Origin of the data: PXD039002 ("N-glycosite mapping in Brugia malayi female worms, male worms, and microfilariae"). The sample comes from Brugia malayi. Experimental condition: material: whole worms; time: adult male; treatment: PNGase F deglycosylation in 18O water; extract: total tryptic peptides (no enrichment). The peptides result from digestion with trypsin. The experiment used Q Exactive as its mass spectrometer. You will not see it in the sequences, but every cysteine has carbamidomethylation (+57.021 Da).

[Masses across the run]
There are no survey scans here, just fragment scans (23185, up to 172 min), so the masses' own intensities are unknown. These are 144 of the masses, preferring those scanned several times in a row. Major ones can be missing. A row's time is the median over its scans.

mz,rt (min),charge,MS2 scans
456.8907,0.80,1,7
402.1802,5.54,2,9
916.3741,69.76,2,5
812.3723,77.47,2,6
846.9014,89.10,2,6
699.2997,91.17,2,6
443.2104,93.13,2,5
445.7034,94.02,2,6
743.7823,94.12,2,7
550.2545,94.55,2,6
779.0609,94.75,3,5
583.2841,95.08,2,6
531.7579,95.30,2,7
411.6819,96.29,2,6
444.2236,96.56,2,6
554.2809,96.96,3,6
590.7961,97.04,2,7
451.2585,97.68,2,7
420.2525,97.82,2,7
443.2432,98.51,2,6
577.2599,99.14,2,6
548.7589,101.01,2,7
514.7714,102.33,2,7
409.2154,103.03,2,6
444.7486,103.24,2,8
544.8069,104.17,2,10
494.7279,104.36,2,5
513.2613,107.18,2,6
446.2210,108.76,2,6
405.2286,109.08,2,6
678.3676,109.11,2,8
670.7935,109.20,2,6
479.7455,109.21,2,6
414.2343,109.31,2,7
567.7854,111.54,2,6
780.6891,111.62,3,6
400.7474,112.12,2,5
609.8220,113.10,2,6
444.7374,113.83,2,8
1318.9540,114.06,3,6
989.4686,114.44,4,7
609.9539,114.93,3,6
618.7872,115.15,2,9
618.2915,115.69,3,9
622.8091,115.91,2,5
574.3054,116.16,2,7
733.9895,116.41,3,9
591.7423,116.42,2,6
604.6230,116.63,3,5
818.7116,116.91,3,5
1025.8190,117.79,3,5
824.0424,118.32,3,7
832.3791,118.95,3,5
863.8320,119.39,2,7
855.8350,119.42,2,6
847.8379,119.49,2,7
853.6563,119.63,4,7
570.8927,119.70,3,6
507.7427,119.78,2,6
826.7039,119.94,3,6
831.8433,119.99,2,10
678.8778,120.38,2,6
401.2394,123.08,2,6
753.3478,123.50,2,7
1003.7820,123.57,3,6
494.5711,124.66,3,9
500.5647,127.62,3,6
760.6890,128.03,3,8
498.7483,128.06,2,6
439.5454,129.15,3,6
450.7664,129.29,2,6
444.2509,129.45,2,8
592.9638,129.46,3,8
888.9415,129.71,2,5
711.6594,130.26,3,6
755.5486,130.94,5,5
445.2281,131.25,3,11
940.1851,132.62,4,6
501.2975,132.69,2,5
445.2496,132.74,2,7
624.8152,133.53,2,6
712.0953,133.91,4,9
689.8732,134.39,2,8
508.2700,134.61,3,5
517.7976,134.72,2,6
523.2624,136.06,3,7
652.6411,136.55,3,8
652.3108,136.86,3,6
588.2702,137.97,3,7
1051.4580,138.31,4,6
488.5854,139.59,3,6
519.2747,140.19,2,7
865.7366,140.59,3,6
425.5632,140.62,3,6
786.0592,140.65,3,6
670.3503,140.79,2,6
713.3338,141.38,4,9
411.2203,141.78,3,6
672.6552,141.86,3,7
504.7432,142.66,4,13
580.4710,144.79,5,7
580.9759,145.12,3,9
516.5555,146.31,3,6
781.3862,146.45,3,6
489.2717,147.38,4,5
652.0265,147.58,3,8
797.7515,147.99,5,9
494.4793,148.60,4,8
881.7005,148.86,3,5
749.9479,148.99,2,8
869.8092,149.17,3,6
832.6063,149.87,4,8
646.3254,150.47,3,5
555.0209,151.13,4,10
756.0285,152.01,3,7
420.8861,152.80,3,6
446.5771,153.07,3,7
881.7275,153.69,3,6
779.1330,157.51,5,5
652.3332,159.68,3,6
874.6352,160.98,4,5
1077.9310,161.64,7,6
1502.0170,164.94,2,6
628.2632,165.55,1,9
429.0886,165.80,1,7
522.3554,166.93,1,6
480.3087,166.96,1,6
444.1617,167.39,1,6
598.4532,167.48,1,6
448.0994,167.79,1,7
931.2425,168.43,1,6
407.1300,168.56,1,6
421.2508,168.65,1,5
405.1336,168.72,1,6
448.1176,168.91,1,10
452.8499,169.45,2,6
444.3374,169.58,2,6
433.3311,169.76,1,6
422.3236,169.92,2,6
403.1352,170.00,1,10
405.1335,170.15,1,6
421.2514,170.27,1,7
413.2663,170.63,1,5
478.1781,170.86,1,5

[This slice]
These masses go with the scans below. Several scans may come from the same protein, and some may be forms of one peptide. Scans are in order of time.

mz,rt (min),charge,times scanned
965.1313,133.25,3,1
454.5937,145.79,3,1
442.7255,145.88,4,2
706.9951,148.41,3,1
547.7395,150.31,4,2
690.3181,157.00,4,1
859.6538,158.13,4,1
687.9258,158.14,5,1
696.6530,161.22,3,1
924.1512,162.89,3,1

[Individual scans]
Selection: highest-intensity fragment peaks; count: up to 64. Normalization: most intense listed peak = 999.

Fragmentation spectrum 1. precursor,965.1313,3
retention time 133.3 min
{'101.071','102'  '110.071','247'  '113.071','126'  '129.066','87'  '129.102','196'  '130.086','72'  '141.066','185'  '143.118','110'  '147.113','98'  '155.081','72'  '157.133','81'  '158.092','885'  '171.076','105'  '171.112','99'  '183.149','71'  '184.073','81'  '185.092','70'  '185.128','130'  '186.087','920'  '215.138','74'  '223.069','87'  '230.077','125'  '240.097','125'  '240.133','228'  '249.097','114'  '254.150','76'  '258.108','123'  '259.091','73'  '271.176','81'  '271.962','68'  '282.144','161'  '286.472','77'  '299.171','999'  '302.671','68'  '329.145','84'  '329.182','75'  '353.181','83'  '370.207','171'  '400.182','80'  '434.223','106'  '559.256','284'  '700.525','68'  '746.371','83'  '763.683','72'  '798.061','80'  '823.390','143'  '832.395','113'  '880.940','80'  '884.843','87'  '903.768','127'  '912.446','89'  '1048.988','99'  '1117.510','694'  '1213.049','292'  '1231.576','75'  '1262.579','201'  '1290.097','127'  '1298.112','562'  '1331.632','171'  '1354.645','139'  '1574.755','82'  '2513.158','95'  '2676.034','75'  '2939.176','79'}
First choice: NAIAVDNVEEQHEITLPSNEQQSEAK
Match probability: 0.90
Next best: none close
Protein: Oxidored_FMN domain-containing protein (Bm7866, A0A4E9ETA3)
Fragment annotation: {"y1": 147.113, "y4": 434.223, "y10": 1117.510, "y10 2+": 559.256, "y12": 1331.632, "y18 2+": 1048.988, "y21 2+": 1213.049, "y22 2+": 1262.579, "y23 2+": 1298.112, "y24 2+": 1354.645, "b2": 186.087, "b3": 299.171, "b4": 370.207, "b15 2+": 832.395, "y1-H2O": 129.102, "y1-NH3": 130.086, "y3-H2O": 329.182, "b3-NH3": 282.144, "b4-NH3": 353.181, "b15-H2O 2+": 823.390, "a2": 158.092, "a3": 271.176, "int(AV-CO)": 143.118, "int(AI-CO)": 157.133, "int(AV)": 171.112, "int(PS)": 185.092, "int(AI)": 185.128, "int(IT)": 215.138, "int(DN)": 230.077, "int(EQ-H2O)": 240.097, "int(EQ)": 258.108, "int(EE)": 259.091, "int(VDN)": 329.145, "int(AVDN)": 400.182, "Q immonium": 101.071, "H immonium": 110.071}

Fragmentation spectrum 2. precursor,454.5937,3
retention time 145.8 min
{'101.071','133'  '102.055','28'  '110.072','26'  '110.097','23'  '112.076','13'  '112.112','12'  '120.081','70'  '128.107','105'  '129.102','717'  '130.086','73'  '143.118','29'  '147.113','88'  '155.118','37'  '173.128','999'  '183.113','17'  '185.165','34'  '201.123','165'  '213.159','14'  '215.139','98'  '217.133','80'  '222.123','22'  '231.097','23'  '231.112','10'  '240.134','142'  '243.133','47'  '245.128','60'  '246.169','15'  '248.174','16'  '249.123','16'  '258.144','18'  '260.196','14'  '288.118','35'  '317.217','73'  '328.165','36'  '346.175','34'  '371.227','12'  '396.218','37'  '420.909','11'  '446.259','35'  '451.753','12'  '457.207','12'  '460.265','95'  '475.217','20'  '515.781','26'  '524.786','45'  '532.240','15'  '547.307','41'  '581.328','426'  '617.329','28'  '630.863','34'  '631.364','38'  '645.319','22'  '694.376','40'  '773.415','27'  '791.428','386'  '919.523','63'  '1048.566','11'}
First choice: TVLEKPFTEGLK
Match probability: 0.99
Next best: none close
Protein: Oxidored_FMN domain-containing protein (Bm7866, A0A4E9ETA3)
Fragment annotation: {"y1": 147.113, "y2": 260.196, "y3": 317.217, "y4": 446.259, "y5": 547.307, "y6": 694.376, "y7": 791.428, "y7 2+": 396.218, "y8": 919.523, "y8 2+": 460.265, "y9": 1048.566, "y9 2+": 524.786, "y10 2+": 581.328, "y11 2+": 630.863, "y11 3+": 420.909, "b2": 201.123, "y1-H2O": 129.102, "y1-NH3": 130.086, "y7-H2O": 773.415, "y8-NH3 2+": 451.753, "y9-H2O 2+": 515.781, "b2-H2O": 183.113, "a2": 173.128, "int(VL-CO)": 185.165, "int(VL)": 213.159, "int(LE-CO)": 215.139, "int(PF-CO)": 217.133, "int(TE)": 231.097, "int(FT-H2O)": 231.112, "int(EK-H2O)": 240.134, "int(LE)": 243.133, "int(PF)": 245.128, "int(FT)": 249.123, "int(EK)": 258.144, "int(TEG)": 288.118, "int(PFT-H2O)": 328.165, "int(PFT)": 346.175, "int(LEK)": 371.227, "int(PFTE)": 475.217, "int(PFTEG)": 532.240, "int(PFTEGL)": 645.319, "E immonium": 102.055, "F immonium": 120.081, "y11 2+ iso1": 631.364}

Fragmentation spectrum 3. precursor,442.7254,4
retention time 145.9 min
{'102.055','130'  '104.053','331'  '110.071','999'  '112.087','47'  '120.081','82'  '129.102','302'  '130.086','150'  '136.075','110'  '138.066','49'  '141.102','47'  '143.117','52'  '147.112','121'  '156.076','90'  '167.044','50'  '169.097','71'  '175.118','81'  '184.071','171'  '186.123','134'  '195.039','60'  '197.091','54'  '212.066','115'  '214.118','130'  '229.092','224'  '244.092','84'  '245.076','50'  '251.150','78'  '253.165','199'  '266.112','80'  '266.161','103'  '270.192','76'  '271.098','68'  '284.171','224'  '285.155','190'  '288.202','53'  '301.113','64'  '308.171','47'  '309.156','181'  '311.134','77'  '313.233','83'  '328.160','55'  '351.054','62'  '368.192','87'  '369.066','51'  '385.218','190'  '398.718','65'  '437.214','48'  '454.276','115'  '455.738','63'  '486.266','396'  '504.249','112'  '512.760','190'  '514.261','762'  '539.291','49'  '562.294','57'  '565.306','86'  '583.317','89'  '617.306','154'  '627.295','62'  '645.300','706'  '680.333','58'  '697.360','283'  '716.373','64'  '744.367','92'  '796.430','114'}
First choice: LRDEMVNNVNEGLHK
Match probability: 0.99
Next best: none close
Protein: Oxidored_FMN domain-containing protein (Bm7866, A0A4E9ETA3)
Fragment annotation: {"y1": 147.112, "y2": 284.171, "y4": 454.276, "y5": 583.317, "y6": 697.360, "y7": 796.430, "y7 2+": 398.718, "y8 2+": 455.738, "y9 2+": 512.760, "y10 2+": 562.294, "b2": 270.192, "b3": 385.218, "b4": 514.261, "b5": 645.300, "b6": 744.367, "y1-H2O": 129.102, "y1-NH3": 130.086, "y2-H2O": 266.161, "y5-H2O": 565.306, "y6-NH3": 680.333, "y9-NH3 2+": 504.249, "b2-NH3": 253.165, "b3-NH3": 368.192, "b5-H2O": 627.295, "a4": 486.266, "a5": 617.306, "a6": 716.373, "int(VN-CO)": 186.123, "int(VN)": 214.118, "int(NN)": 229.092, "int(NE)": 244.092, "int(DE)": 245.076, "int(LH)": 251.150, "int(NEG)": 301.113, "int(GLH)": 308.171, "int(VNN)": 328.160, "int(EGLH)": 437.214, "E immonium": 102.055, "M immonium": 104.053, "H immonium": 110.071, "R-NH3 immonium": 112.087}

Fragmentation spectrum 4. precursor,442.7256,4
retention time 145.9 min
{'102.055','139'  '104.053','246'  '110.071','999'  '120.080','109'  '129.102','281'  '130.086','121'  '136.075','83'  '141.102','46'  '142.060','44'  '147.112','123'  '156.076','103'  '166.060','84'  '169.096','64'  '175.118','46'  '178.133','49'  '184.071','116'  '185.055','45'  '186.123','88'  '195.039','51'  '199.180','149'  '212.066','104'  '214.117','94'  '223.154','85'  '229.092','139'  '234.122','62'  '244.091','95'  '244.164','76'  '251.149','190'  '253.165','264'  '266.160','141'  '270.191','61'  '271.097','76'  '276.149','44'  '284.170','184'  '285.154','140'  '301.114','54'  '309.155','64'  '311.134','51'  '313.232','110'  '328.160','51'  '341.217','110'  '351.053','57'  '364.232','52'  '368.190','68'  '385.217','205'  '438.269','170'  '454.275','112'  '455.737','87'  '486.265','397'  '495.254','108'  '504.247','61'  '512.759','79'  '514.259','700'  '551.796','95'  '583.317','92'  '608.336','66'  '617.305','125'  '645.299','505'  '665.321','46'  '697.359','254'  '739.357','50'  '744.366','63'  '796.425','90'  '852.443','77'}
Same precursor as scan 3 and at about the same time. The peaks in common include that scan's y1, y2, y4, y5, y6, y7, y8 2+ and y9 2+.
First choice: LRDEMVNNVNEGLHK
Match probability: 0.99
Next best: none close
Protein: Oxidored_FMN domain-containing protein (Bm7866, A0A4E9ETA3)
Fragment annotation: {"y1": 147.112, "y2": 284.170, "y4": 454.275, "y5": 583.317, "y6": 697.359, "y7": 796.425, "y8 2+": 455.737, "y9 2+": 512.759, "b2": 270.191, "b3": 385.217, "b4": 514.259, "b5": 645.299, "b6": 744.366, "y1-H2O": 129.102, "y1-NH3": 130.086, "y2-H2O": 266.160, "y9-NH3 2+": 504.247, "b2-NH3": 253.165, "b3-NH3": 368.190, "a4": 486.265, "a5": 617.305, "int(VN-CO)": 186.123, "int(VN)": 214.117, "int(LH-CO)": 223.154, "int(NN)": 229.092, "int(NE)": 244.091, "int(LH)": 251.149, "int(NEG)": 301.114, "int(VNN)": 328.160, "E immonium": 102.055, "M immonium": 104.053, "H immonium": 110.071}
Probable second peptide in the scan: LIIHIDGEPPPK [z=3] - y2 244.164, y3 341.217, y4 438.269, y7 739.357, y8 852.443

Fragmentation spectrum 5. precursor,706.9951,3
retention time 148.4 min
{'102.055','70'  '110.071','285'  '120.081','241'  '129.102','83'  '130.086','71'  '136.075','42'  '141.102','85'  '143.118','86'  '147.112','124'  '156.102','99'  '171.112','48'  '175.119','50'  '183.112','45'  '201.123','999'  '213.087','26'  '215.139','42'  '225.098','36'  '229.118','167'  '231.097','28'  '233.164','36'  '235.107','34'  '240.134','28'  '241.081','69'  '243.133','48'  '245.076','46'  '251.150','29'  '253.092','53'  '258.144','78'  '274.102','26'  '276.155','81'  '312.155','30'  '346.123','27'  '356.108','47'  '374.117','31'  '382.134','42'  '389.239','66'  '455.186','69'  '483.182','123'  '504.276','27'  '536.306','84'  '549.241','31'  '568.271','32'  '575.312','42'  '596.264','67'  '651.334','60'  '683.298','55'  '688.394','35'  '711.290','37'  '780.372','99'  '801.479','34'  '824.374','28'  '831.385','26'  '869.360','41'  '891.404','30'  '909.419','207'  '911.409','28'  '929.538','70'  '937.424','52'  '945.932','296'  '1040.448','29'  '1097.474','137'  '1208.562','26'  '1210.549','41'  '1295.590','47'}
First choice: DITEDHISEGIEEDFLEK
Match probability: 0.99
Next best: none close
Protein: Oxidored_FMN domain-containing protein (Bm7866, A0A4E9ETA3)
Fragment annotation: {"y1": 147.112, "y2": 276.155, "y3": 389.239, "y4": 536.306, "y5": 651.334, "y6": 780.372, "y7": 909.419, "y10": 1208.562, "y11": 1295.590, "y16 2+": 945.932, "b2": 229.118, "b6": 711.290, "b7": 824.374, "b8": 911.409, "b9": 1040.448, "b10": 1097.474, "b10 2+": 549.241, "b11": 1210.549, "y1-H2O": 129.102, "y1-NH3": 130.086, "y2-H2O": 258.144, "y7-H2O": 891.404, "y16-NH3 2+": 937.424, "b3-H2O": 312.155, "a2": 201.123, "a6": 683.298, "int(GI-CO)": 143.118, "int(GI)": 171.112, "int(TE-H2O)": 213.087, "int(IT)": 215.139, "int(DH-CO)": 225.098, "int(TE)": 231.097, "int(IE)": 243.133, "int(ED)": 245.076, "int(HI)": 251.150, "int(DH)": 253.092, "int(SEG)": 274.102, "int(TED)": 346.123, "int(EED-H2O)": 356.108, "int(EED)": 374.117, "int(EDH)": 382.134, "int(TEDH)": 483.182, "E immonium": 102.055, "H immonium": 110.071, "F immonium": 120.081}

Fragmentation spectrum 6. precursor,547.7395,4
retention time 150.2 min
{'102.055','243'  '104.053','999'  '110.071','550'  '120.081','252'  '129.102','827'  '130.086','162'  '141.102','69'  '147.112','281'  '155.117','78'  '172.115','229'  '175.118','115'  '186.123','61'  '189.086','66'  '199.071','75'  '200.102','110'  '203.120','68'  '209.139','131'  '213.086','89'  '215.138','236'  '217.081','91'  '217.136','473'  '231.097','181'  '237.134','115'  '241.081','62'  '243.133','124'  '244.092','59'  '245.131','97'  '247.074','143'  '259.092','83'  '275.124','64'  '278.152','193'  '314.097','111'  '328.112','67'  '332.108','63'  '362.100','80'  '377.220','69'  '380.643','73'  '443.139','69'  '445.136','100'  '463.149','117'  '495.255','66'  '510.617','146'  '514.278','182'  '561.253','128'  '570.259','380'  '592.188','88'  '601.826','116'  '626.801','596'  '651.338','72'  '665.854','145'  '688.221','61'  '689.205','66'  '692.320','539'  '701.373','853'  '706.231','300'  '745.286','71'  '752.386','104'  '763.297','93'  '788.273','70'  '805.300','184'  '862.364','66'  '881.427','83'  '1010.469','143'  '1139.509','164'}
First choice: MDDTENVMIEEETHHVMK
Match probability: 0.99
Next best: none close
Protein: Oxidored_FMN domain-containing protein (Bm7866, A0A4E9ETA3)
Fragment annotation: {"y1": 147.112, "y2": 278.152, "y3": 377.220, "y4": 514.278, "y5": 651.338, "y6": 752.386, "y7": 881.427, "y8": 1010.469, "y9": 1139.509, "y9 2+": 570.259, "y10 2+": 626.801, "y11 2+": 692.320, "b2": 247.074, "b3": 362.100, "b4": 463.149, "b5": 592.188, "b6": 706.231, "b7": 805.300, "y1-H2O": 129.102, "y1-NH3": 130.086, "y9-H2O 2+": 561.253, "b4-H2O": 445.136, "b6-H2O": 688.221, "b6-NH3": 689.205, "b7-NH3": 788.273, "int(DT-CO)": 189.086, "int(DT-H2O)": 199.071, "int(HV-CO)": 209.139, "int(TE-H2O)": 213.086, "int(IE-CO)": 215.138, "int(DT)": 217.081, "int(MI-CO)": 217.136, "int(TE)": 231.097, "int(HV)": 237.134, "int(EE-H2O)": 241.081, "int(IE)": 243.133, "int(EN)": 244.092, "int(MI)": 245.131, "int(EE)": 259.092, "int(HH)": 275.124, "int(DDT-H2O)": 314.097, "int(DDT)": 332.108, "E immonium": 102.055, "M immonium": 104.053, "H immonium": 110.071}

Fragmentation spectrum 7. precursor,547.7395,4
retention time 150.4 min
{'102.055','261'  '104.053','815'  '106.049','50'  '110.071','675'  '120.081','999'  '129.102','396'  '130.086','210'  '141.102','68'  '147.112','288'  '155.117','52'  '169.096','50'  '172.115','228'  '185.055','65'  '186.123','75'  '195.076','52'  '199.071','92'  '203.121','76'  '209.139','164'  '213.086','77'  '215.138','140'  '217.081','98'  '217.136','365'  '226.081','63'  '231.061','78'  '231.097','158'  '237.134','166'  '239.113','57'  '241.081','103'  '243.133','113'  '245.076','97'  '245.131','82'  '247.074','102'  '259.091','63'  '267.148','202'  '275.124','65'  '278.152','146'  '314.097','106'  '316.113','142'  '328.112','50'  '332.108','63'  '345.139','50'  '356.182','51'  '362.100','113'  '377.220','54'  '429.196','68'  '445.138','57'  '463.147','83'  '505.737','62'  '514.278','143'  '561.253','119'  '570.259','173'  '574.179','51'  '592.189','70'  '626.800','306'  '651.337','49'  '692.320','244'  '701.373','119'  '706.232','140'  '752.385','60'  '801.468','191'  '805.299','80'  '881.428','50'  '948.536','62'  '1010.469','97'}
The same precursor as scan 6 and at about the same time. Shared peaks include that scan's y4, y5, y6, y7, y8, y9 2+, y10 2+ and y11 2+.
First choice: MDDTENVMIEEETHHVMK
Match probability: 0.99
Next best: none close
Protein: Oxidored_FMN domain-containing protein (Bm7866, A0A4E9ETA3)
Fragment annotation: {"y1": 147.112, "y2": 278.152, "y3": 377.220, "y4": 514.278, "y5": 651.337, "y6": 752.385, "y7": 881.428, "y8": 1010.469, "y8 2+": 505.737, "y9 2+": 570.259, "y10 2+": 626.800, "y11 2+": 692.320, "b2": 247.074, "b3": 362.100, "b4": 463.147, "b5": 592.189, "b6": 706.232, "b7": 805.299, "y1-H2O": 129.102, "y1-NH3": 130.086, "y9-H2O 2+": 561.253, "b4-H2O": 445.138, "b5-H2O": 574.179, "int(DT-H2O)": 199.071, "int(HV-CO)": 209.139, "int(TE-H2O)": 213.086, "int(IE-CO)": 215.138, "int(DT)": 217.081, "int(MI-CO)": 217.136, "int(DD)": 231.061, "int(TE)": 231.097, "int(HV)": 237.134, "int(TH)": 239.113, "int(EE-H2O)": 241.081, "int(IE)": 243.133, "int(MI)": 245.131, "int(EE)": 259.091, "int(HH)": 275.124, "int(DDT-H2O)": 314.097, "int(DDT)": 332.108, "int(TEN)": 345.139, "E immonium": 102.055, "M immonium": 104.053, "H immonium": 110.071}

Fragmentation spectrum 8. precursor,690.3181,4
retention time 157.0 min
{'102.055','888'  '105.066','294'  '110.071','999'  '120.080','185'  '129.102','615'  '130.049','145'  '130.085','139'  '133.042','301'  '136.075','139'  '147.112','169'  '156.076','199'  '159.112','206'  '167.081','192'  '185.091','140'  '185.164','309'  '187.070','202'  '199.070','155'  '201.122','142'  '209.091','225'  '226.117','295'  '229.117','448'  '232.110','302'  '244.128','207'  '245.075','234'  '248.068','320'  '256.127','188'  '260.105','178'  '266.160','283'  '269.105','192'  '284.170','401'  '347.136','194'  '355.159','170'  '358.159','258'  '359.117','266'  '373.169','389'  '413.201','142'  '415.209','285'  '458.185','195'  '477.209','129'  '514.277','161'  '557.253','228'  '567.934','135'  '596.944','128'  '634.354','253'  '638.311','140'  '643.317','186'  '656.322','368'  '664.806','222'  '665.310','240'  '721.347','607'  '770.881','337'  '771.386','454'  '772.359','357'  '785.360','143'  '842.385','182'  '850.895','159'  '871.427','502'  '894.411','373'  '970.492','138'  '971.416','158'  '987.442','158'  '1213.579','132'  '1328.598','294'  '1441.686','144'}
First choice: DKEPSVEGESCVIDENVVEEVMHK
Match probability: 0.99
Next best: none close
Protein: Oxidored_FMN domain-containing protein (Bm7866, A0A4E9ETA3)
Fragment annotation: {"y1": 147.112, "y2": 284.170, "y3": 415.209, "y4": 514.277, "y5": 643.317, "y6": 772.359, "y7": 871.427, "y8": 970.492, "y10": 1213.579, "y11": 1328.598, "y11 2+": 664.806, "y12": 1441.686, "y12 2+": 721.347, "y13 2+": 770.881, "y14 2+": 850.895, "y15 2+": 894.411, "y17 2+": 987.442, "b2": 244.128, "b3": 373.169, "b5": 557.253, "b6": 656.322, "b7": 785.360, "b8": 842.385, "b9": 971.416, "y1-H2O": 129.102, "y1-NH3": 130.085, "y2-H2O": 266.160, "b2-H2O": 226.117, "b3-H2O": 355.159, "b6-H2O": 638.311, "b9-H2O 2+": 477.209, "int(PS-H2O)": 167.081, "int(PS)": 185.091, "int(EG)": 187.070, "int(VE-CO)": 201.122, "int(VE)": 229.117, "int(CV-CO)": 232.110, "int(DE)": 245.075, "int(SC)": 248.068, "int(CV)": 260.105, "int(MH)": 269.105, "int(SCV)": 347.136, "int(IDE)": 358.159, "int(DEN)": 359.117, "int(EPSV)": 413.201, "int(DENV)": 458.185, "E immonium": 102.055, "H immonium": 110.071, "C(cam) immonium": 133.042, "y11 2+ iso1": 665.310, "y13 2+ iso1": 771.386}

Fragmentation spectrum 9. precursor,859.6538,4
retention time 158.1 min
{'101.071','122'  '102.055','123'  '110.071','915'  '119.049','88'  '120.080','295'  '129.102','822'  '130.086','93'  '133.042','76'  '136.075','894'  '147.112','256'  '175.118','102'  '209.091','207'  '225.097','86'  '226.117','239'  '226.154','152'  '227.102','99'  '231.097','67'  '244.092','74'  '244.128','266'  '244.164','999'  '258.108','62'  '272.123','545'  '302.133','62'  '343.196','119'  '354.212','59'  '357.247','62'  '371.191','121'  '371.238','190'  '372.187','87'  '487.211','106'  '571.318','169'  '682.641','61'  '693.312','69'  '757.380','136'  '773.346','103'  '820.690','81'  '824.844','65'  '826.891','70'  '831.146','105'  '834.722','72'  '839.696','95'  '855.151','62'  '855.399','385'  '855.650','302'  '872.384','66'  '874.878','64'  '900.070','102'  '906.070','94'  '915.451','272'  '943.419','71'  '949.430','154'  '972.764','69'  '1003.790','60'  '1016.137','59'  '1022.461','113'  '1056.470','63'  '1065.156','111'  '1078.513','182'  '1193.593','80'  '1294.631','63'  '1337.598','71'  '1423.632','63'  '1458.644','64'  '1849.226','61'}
First choice: DKQDYLQDHFENDVIGSHTSEGVTEAYIPK
Match probability: 0.90
Next best: none close
Protein: Oxidored_FMN domain-containing protein (Bm7866, A0A4E9ETA3)
Fragment annotation: {"y1": 147.112, "y2": 244.164, "y3": 357.247, "y11": 1193.593, "b2": 244.128, "b3": 372.187, "b4": 487.211, "b13 2+": 824.844, "b23 3+": 872.384, "b24 3+": 906.070, "b26 2+": 1458.644, "b26 3+": 972.764, "y1-H2O": 129.102, "y1-NH3": 130.086, "y2-H2O": 226.154, "b2-H2O": 226.117, "b2-NH3": 227.102, "precursor-H2O 4+": 855.151, "precursor-NH3 4+": 855.399, "int(SH)": 225.097, "int(TE)": 231.097, "int(QD)": 244.092, "int(TEA)": 302.133, "Q immonium": 101.071, "E immonium": 102.055, "H immonium": 110.071, "F immonium": 120.080, "Y immonium": 136.075, "precursor-NH3 4+ iso1": 855.650}

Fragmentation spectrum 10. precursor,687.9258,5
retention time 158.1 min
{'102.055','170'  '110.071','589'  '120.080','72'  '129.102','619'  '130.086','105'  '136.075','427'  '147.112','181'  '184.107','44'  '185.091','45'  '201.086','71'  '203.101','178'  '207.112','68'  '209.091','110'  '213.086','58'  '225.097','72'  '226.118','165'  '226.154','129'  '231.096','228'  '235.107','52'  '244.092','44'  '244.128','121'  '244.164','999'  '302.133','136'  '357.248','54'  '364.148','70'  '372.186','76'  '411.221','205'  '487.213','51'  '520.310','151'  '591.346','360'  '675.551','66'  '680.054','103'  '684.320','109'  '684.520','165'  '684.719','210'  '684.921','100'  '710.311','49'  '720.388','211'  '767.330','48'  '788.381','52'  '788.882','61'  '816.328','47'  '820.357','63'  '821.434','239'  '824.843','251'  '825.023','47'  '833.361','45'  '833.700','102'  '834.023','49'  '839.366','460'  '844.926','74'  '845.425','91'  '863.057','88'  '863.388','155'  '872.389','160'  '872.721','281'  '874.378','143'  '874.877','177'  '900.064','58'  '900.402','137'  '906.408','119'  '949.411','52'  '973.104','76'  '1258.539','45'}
The same neutral mass as scan 9, in a different charge state and at about the same time. Shared peaks include that scan's b2, b3, b4, b13 2+, b23 3+, y1, y2 and y3.
First choice: DKQDYLQDHFENDVIGSHTSEGVTEAYIPK
Match probability: 0.99
Next best: none close
Protein: Oxidored_FMN domain-containing protein (Bm7866, A0A4E9ETA3)
Fragment annotation: {"y1": 147.112, "y2": 244.164, "y3": 357.248, "y4": 520.310, "y5": 591.346, "y6": 720.388, "y7": 821.434, "y7 2+": 411.221, "y15 2+": 788.381, "y16 2+": 844.926, "b2": 244.128, "b3": 372.186, "b4": 487.213, "b11 2+": 710.311, "b12 2+": 767.330, "b13 2+": 824.843, "b14 2+": 874.378, "b21 3+": 820.357, "b22 2+": 1258.539, "b22 3+": 839.366, "b23 3+": 872.389, "y1-H2O": 129.102, "y1-NH3": 130.086, "y2-H2O": 226.154, "b2-H2O": 226.118, "b4-H2O 2+": 235.107, "b13-NH3 2+": 816.328, "precursor-H2O 5+": 684.320, "precursor-NH3 5+": 684.520, "int(EA)": 201.086, "int(TE-CO)": 203.101, "int(TE-H2O)": 213.086, "int(SH)": 225.097, "int(TE)": 231.096, "int(QD)": 244.092, "int(TEA)": 302.133, "int(EAY)": 364.148, "E immonium": 102.055, "H immonium": 110.071, "F immonium": 120.080, "Y immonium": 136.075, "precursor-NH3 5+ iso1": 684.719, "precursor-NH3 5+ iso2": 684.921, "y15 2+ iso1": 788.882, "y16 2+ iso1": 845.425, "b23 3+ iso1": 872.721, "b14 2+ iso1": 874.877}

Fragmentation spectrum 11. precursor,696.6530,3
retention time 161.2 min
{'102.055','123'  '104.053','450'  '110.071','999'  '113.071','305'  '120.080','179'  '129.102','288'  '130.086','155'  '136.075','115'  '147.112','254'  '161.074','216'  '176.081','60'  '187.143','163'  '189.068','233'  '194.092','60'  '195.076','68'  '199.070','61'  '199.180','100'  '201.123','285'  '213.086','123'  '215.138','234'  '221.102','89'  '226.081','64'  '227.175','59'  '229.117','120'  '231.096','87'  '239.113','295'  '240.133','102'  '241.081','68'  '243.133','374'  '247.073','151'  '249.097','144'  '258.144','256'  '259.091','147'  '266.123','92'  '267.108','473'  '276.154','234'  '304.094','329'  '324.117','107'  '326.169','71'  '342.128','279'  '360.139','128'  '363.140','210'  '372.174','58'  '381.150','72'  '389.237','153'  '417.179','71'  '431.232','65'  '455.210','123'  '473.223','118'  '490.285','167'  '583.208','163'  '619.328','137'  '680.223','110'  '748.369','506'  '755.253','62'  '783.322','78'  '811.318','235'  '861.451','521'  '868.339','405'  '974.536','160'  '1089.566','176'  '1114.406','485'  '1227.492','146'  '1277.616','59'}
First choice: HENSDDIGMDIIEETIEK
Match probability: 0.99
Next best: none close
Protein: Oxidored_FMN domain-containing protein (Bm7866, A0A4E9ETA3)
Fragment annotation: {"y1": 147.112, "y2": 276.154, "y3": 389.237, "y4": 490.285, "y5": 619.328, "y6": 748.369, "y7": 861.451, "y7 2+": 431.232, "y8": 974.536, "y9": 1089.566, "y11": 1277.616, "b2": 267.108, "b3": 381.150, "b5": 583.208, "b7": 811.318, "b8": 868.339, "b10": 1114.406, "b11": 1227.492, "y1-H2O": 129.102, "y1-NH3": 130.086, "y2-H2O": 258.144, "b2-H2O": 249.097, "b3-H2O": 363.140, "b4-NH3 2+": 226.081, "b6-H2O": 680.223, "a2": 239.113, "a7": 783.322, "int(GM-CO)": 161.074, "int(TI-CO)": 187.143, "int(GM)": 189.068, "int(II-CO)": 199.180, "int(DI-CO)": 201.123, "int(ET-H2O)": 213.086, "int(TI)": 215.138, "int(II)": 227.175, "int(DI)": 229.117, "int(ET)": 231.096, "int(EE-H2O)": 241.081, "int(IE)": 243.133, "int(MD)": 247.073, "int(EE)": 259.091, "int(GMD)": 304.094, "int(EET-H2O)": 342.128, "int(EET)": 360.139, "int(IEE)": 372.174, "int(DIGM)": 417.179, "int(IEET)": 473.223, "E immonium": 102.055, "M immonium": 104.053, "H immonium": 110.071}

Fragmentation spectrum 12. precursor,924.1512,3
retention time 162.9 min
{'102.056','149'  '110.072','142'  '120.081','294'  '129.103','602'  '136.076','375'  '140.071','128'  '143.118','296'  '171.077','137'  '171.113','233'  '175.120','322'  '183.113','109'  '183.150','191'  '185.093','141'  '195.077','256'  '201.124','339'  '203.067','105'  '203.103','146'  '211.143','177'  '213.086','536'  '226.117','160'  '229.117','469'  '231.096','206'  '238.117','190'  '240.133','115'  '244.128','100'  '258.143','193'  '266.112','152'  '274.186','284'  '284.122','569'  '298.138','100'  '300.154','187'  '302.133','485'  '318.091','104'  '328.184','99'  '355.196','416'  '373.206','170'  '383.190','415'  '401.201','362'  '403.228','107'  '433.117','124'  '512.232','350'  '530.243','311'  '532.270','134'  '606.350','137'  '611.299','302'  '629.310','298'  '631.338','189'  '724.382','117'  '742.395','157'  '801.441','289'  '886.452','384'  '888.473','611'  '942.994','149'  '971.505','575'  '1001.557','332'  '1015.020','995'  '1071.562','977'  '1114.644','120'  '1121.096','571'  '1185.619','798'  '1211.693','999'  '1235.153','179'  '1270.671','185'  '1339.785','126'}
First choice: ETAVEVISGLSDDDKPIISGIVEEVR
Match probability: 0.99
Next best: none close
Protein: Oxidored_FMN domain-containing protein (Bm7866, A0A4E9ETA3)
Fragment annotation: {"y1": 175.120, "y2": 274.186, "y3": 403.228, "y4": 532.270, "y5": 631.338, "y7": 801.441, "y8": 888.473, "y9": 1001.557, "y10": 1114.644, "y11": 1211.693, "y11 2+": 606.350, "y12": 1339.785, "y17 2+": 942.994, "y18 2+": 971.505, "y19 2+": 1015.020, "y20 2+": 1071.562, "y21 2+": 1121.096, "y22 2+": 1185.619, "y23 2+": 1235.153, "y24 2+": 1270.671, "b2": 231.096, "b3": 302.133, "b4": 401.201, "b5": 530.243, "b6": 629.310, "b7": 742.395, "b9": 886.452, "b2-H2O": 213.086, "b3-H2O": 284.122, "b4-H2O": 383.190, "b5-H2O": 512.232, "b6-H2O": 611.299, "b7-H2O": 724.382, "a1": 102.056, "a2": 203.103, "a4": 373.206, "int(AV-CO)": 143.118, "int(AV)": 171.113, "int(IS-H2O)": 183.113, "int(PI-CO)": 183.150, "int(IS)": 201.124, "int(SD)": 203.067, "int(PI)": 211.143, "int(VE)": 229.117, "int(ISG-H2O)": 240.133, "int(DK)": 244.128, "int(ISG)": 258.143, "int(AVE)": 300.154, "int(SDD)": 318.091, "int(VEV)": 328.184, "int(SDDD)": 433.117}

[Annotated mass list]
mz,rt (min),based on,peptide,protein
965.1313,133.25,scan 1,NAIAVDNVEEQHEITLPSNEQQSEAK,Oxidored_FMN domain-containing protein (A0A4E9ETA3)
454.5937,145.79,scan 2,TVLEKPFTEGLK,Oxidored_FMN domain-containing protein (A0A4E9ETA3)
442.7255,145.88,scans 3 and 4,LRDEMVNNVNEGLHK,Oxidored_FMN domain-containing protein (A0A4E9ETA3)
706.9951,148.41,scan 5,DITEDHISEGIEEDFLEK,Oxidored_FMN domain-containing protein (A0A4E9ETA3)
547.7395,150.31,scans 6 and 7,MDDTENVMIEEETHHVMK,Oxidored_FMN domain-containing protein (A0A4E9ETA3)
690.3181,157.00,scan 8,DKEPSVEGESCVIDENVVEEVMHK,Oxidored_FMN domain-containing protein (A0A4E9ETA3)
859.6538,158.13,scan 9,DKQDYLQDHFENDVIGSHTSEGVTEAYIPK,Oxidored_FMN domain-containing protein (A0A4E9ETA3)
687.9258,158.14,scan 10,DKQDYLQDHFENDVIGSHTSEGVTEAYIPK,Oxidored_FMN domain-containing protein (A0A4E9ETA3)
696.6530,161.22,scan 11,HENSDDIGMDIIEETIEK,Oxidored_FMN domain-containing protein (A0A4E9ETA3)
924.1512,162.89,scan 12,ETAVEVISGLSDDDKPIISGIVEEVR,Oxidored_FMN domain-containing protein (A0A4E9ETA3)

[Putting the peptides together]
- Scans 1, 2, 3, 4, 5, 6, 7, 8, 9, 10, 11 and 12: 9 peptides of Oxidored_FMN domain-containing protein (Bm7866, A0A4E9ETA3). These scans cover residues 478-495, 522-539, 593-619, 625-676, 710-733 and 789-836 of its 1158 residues.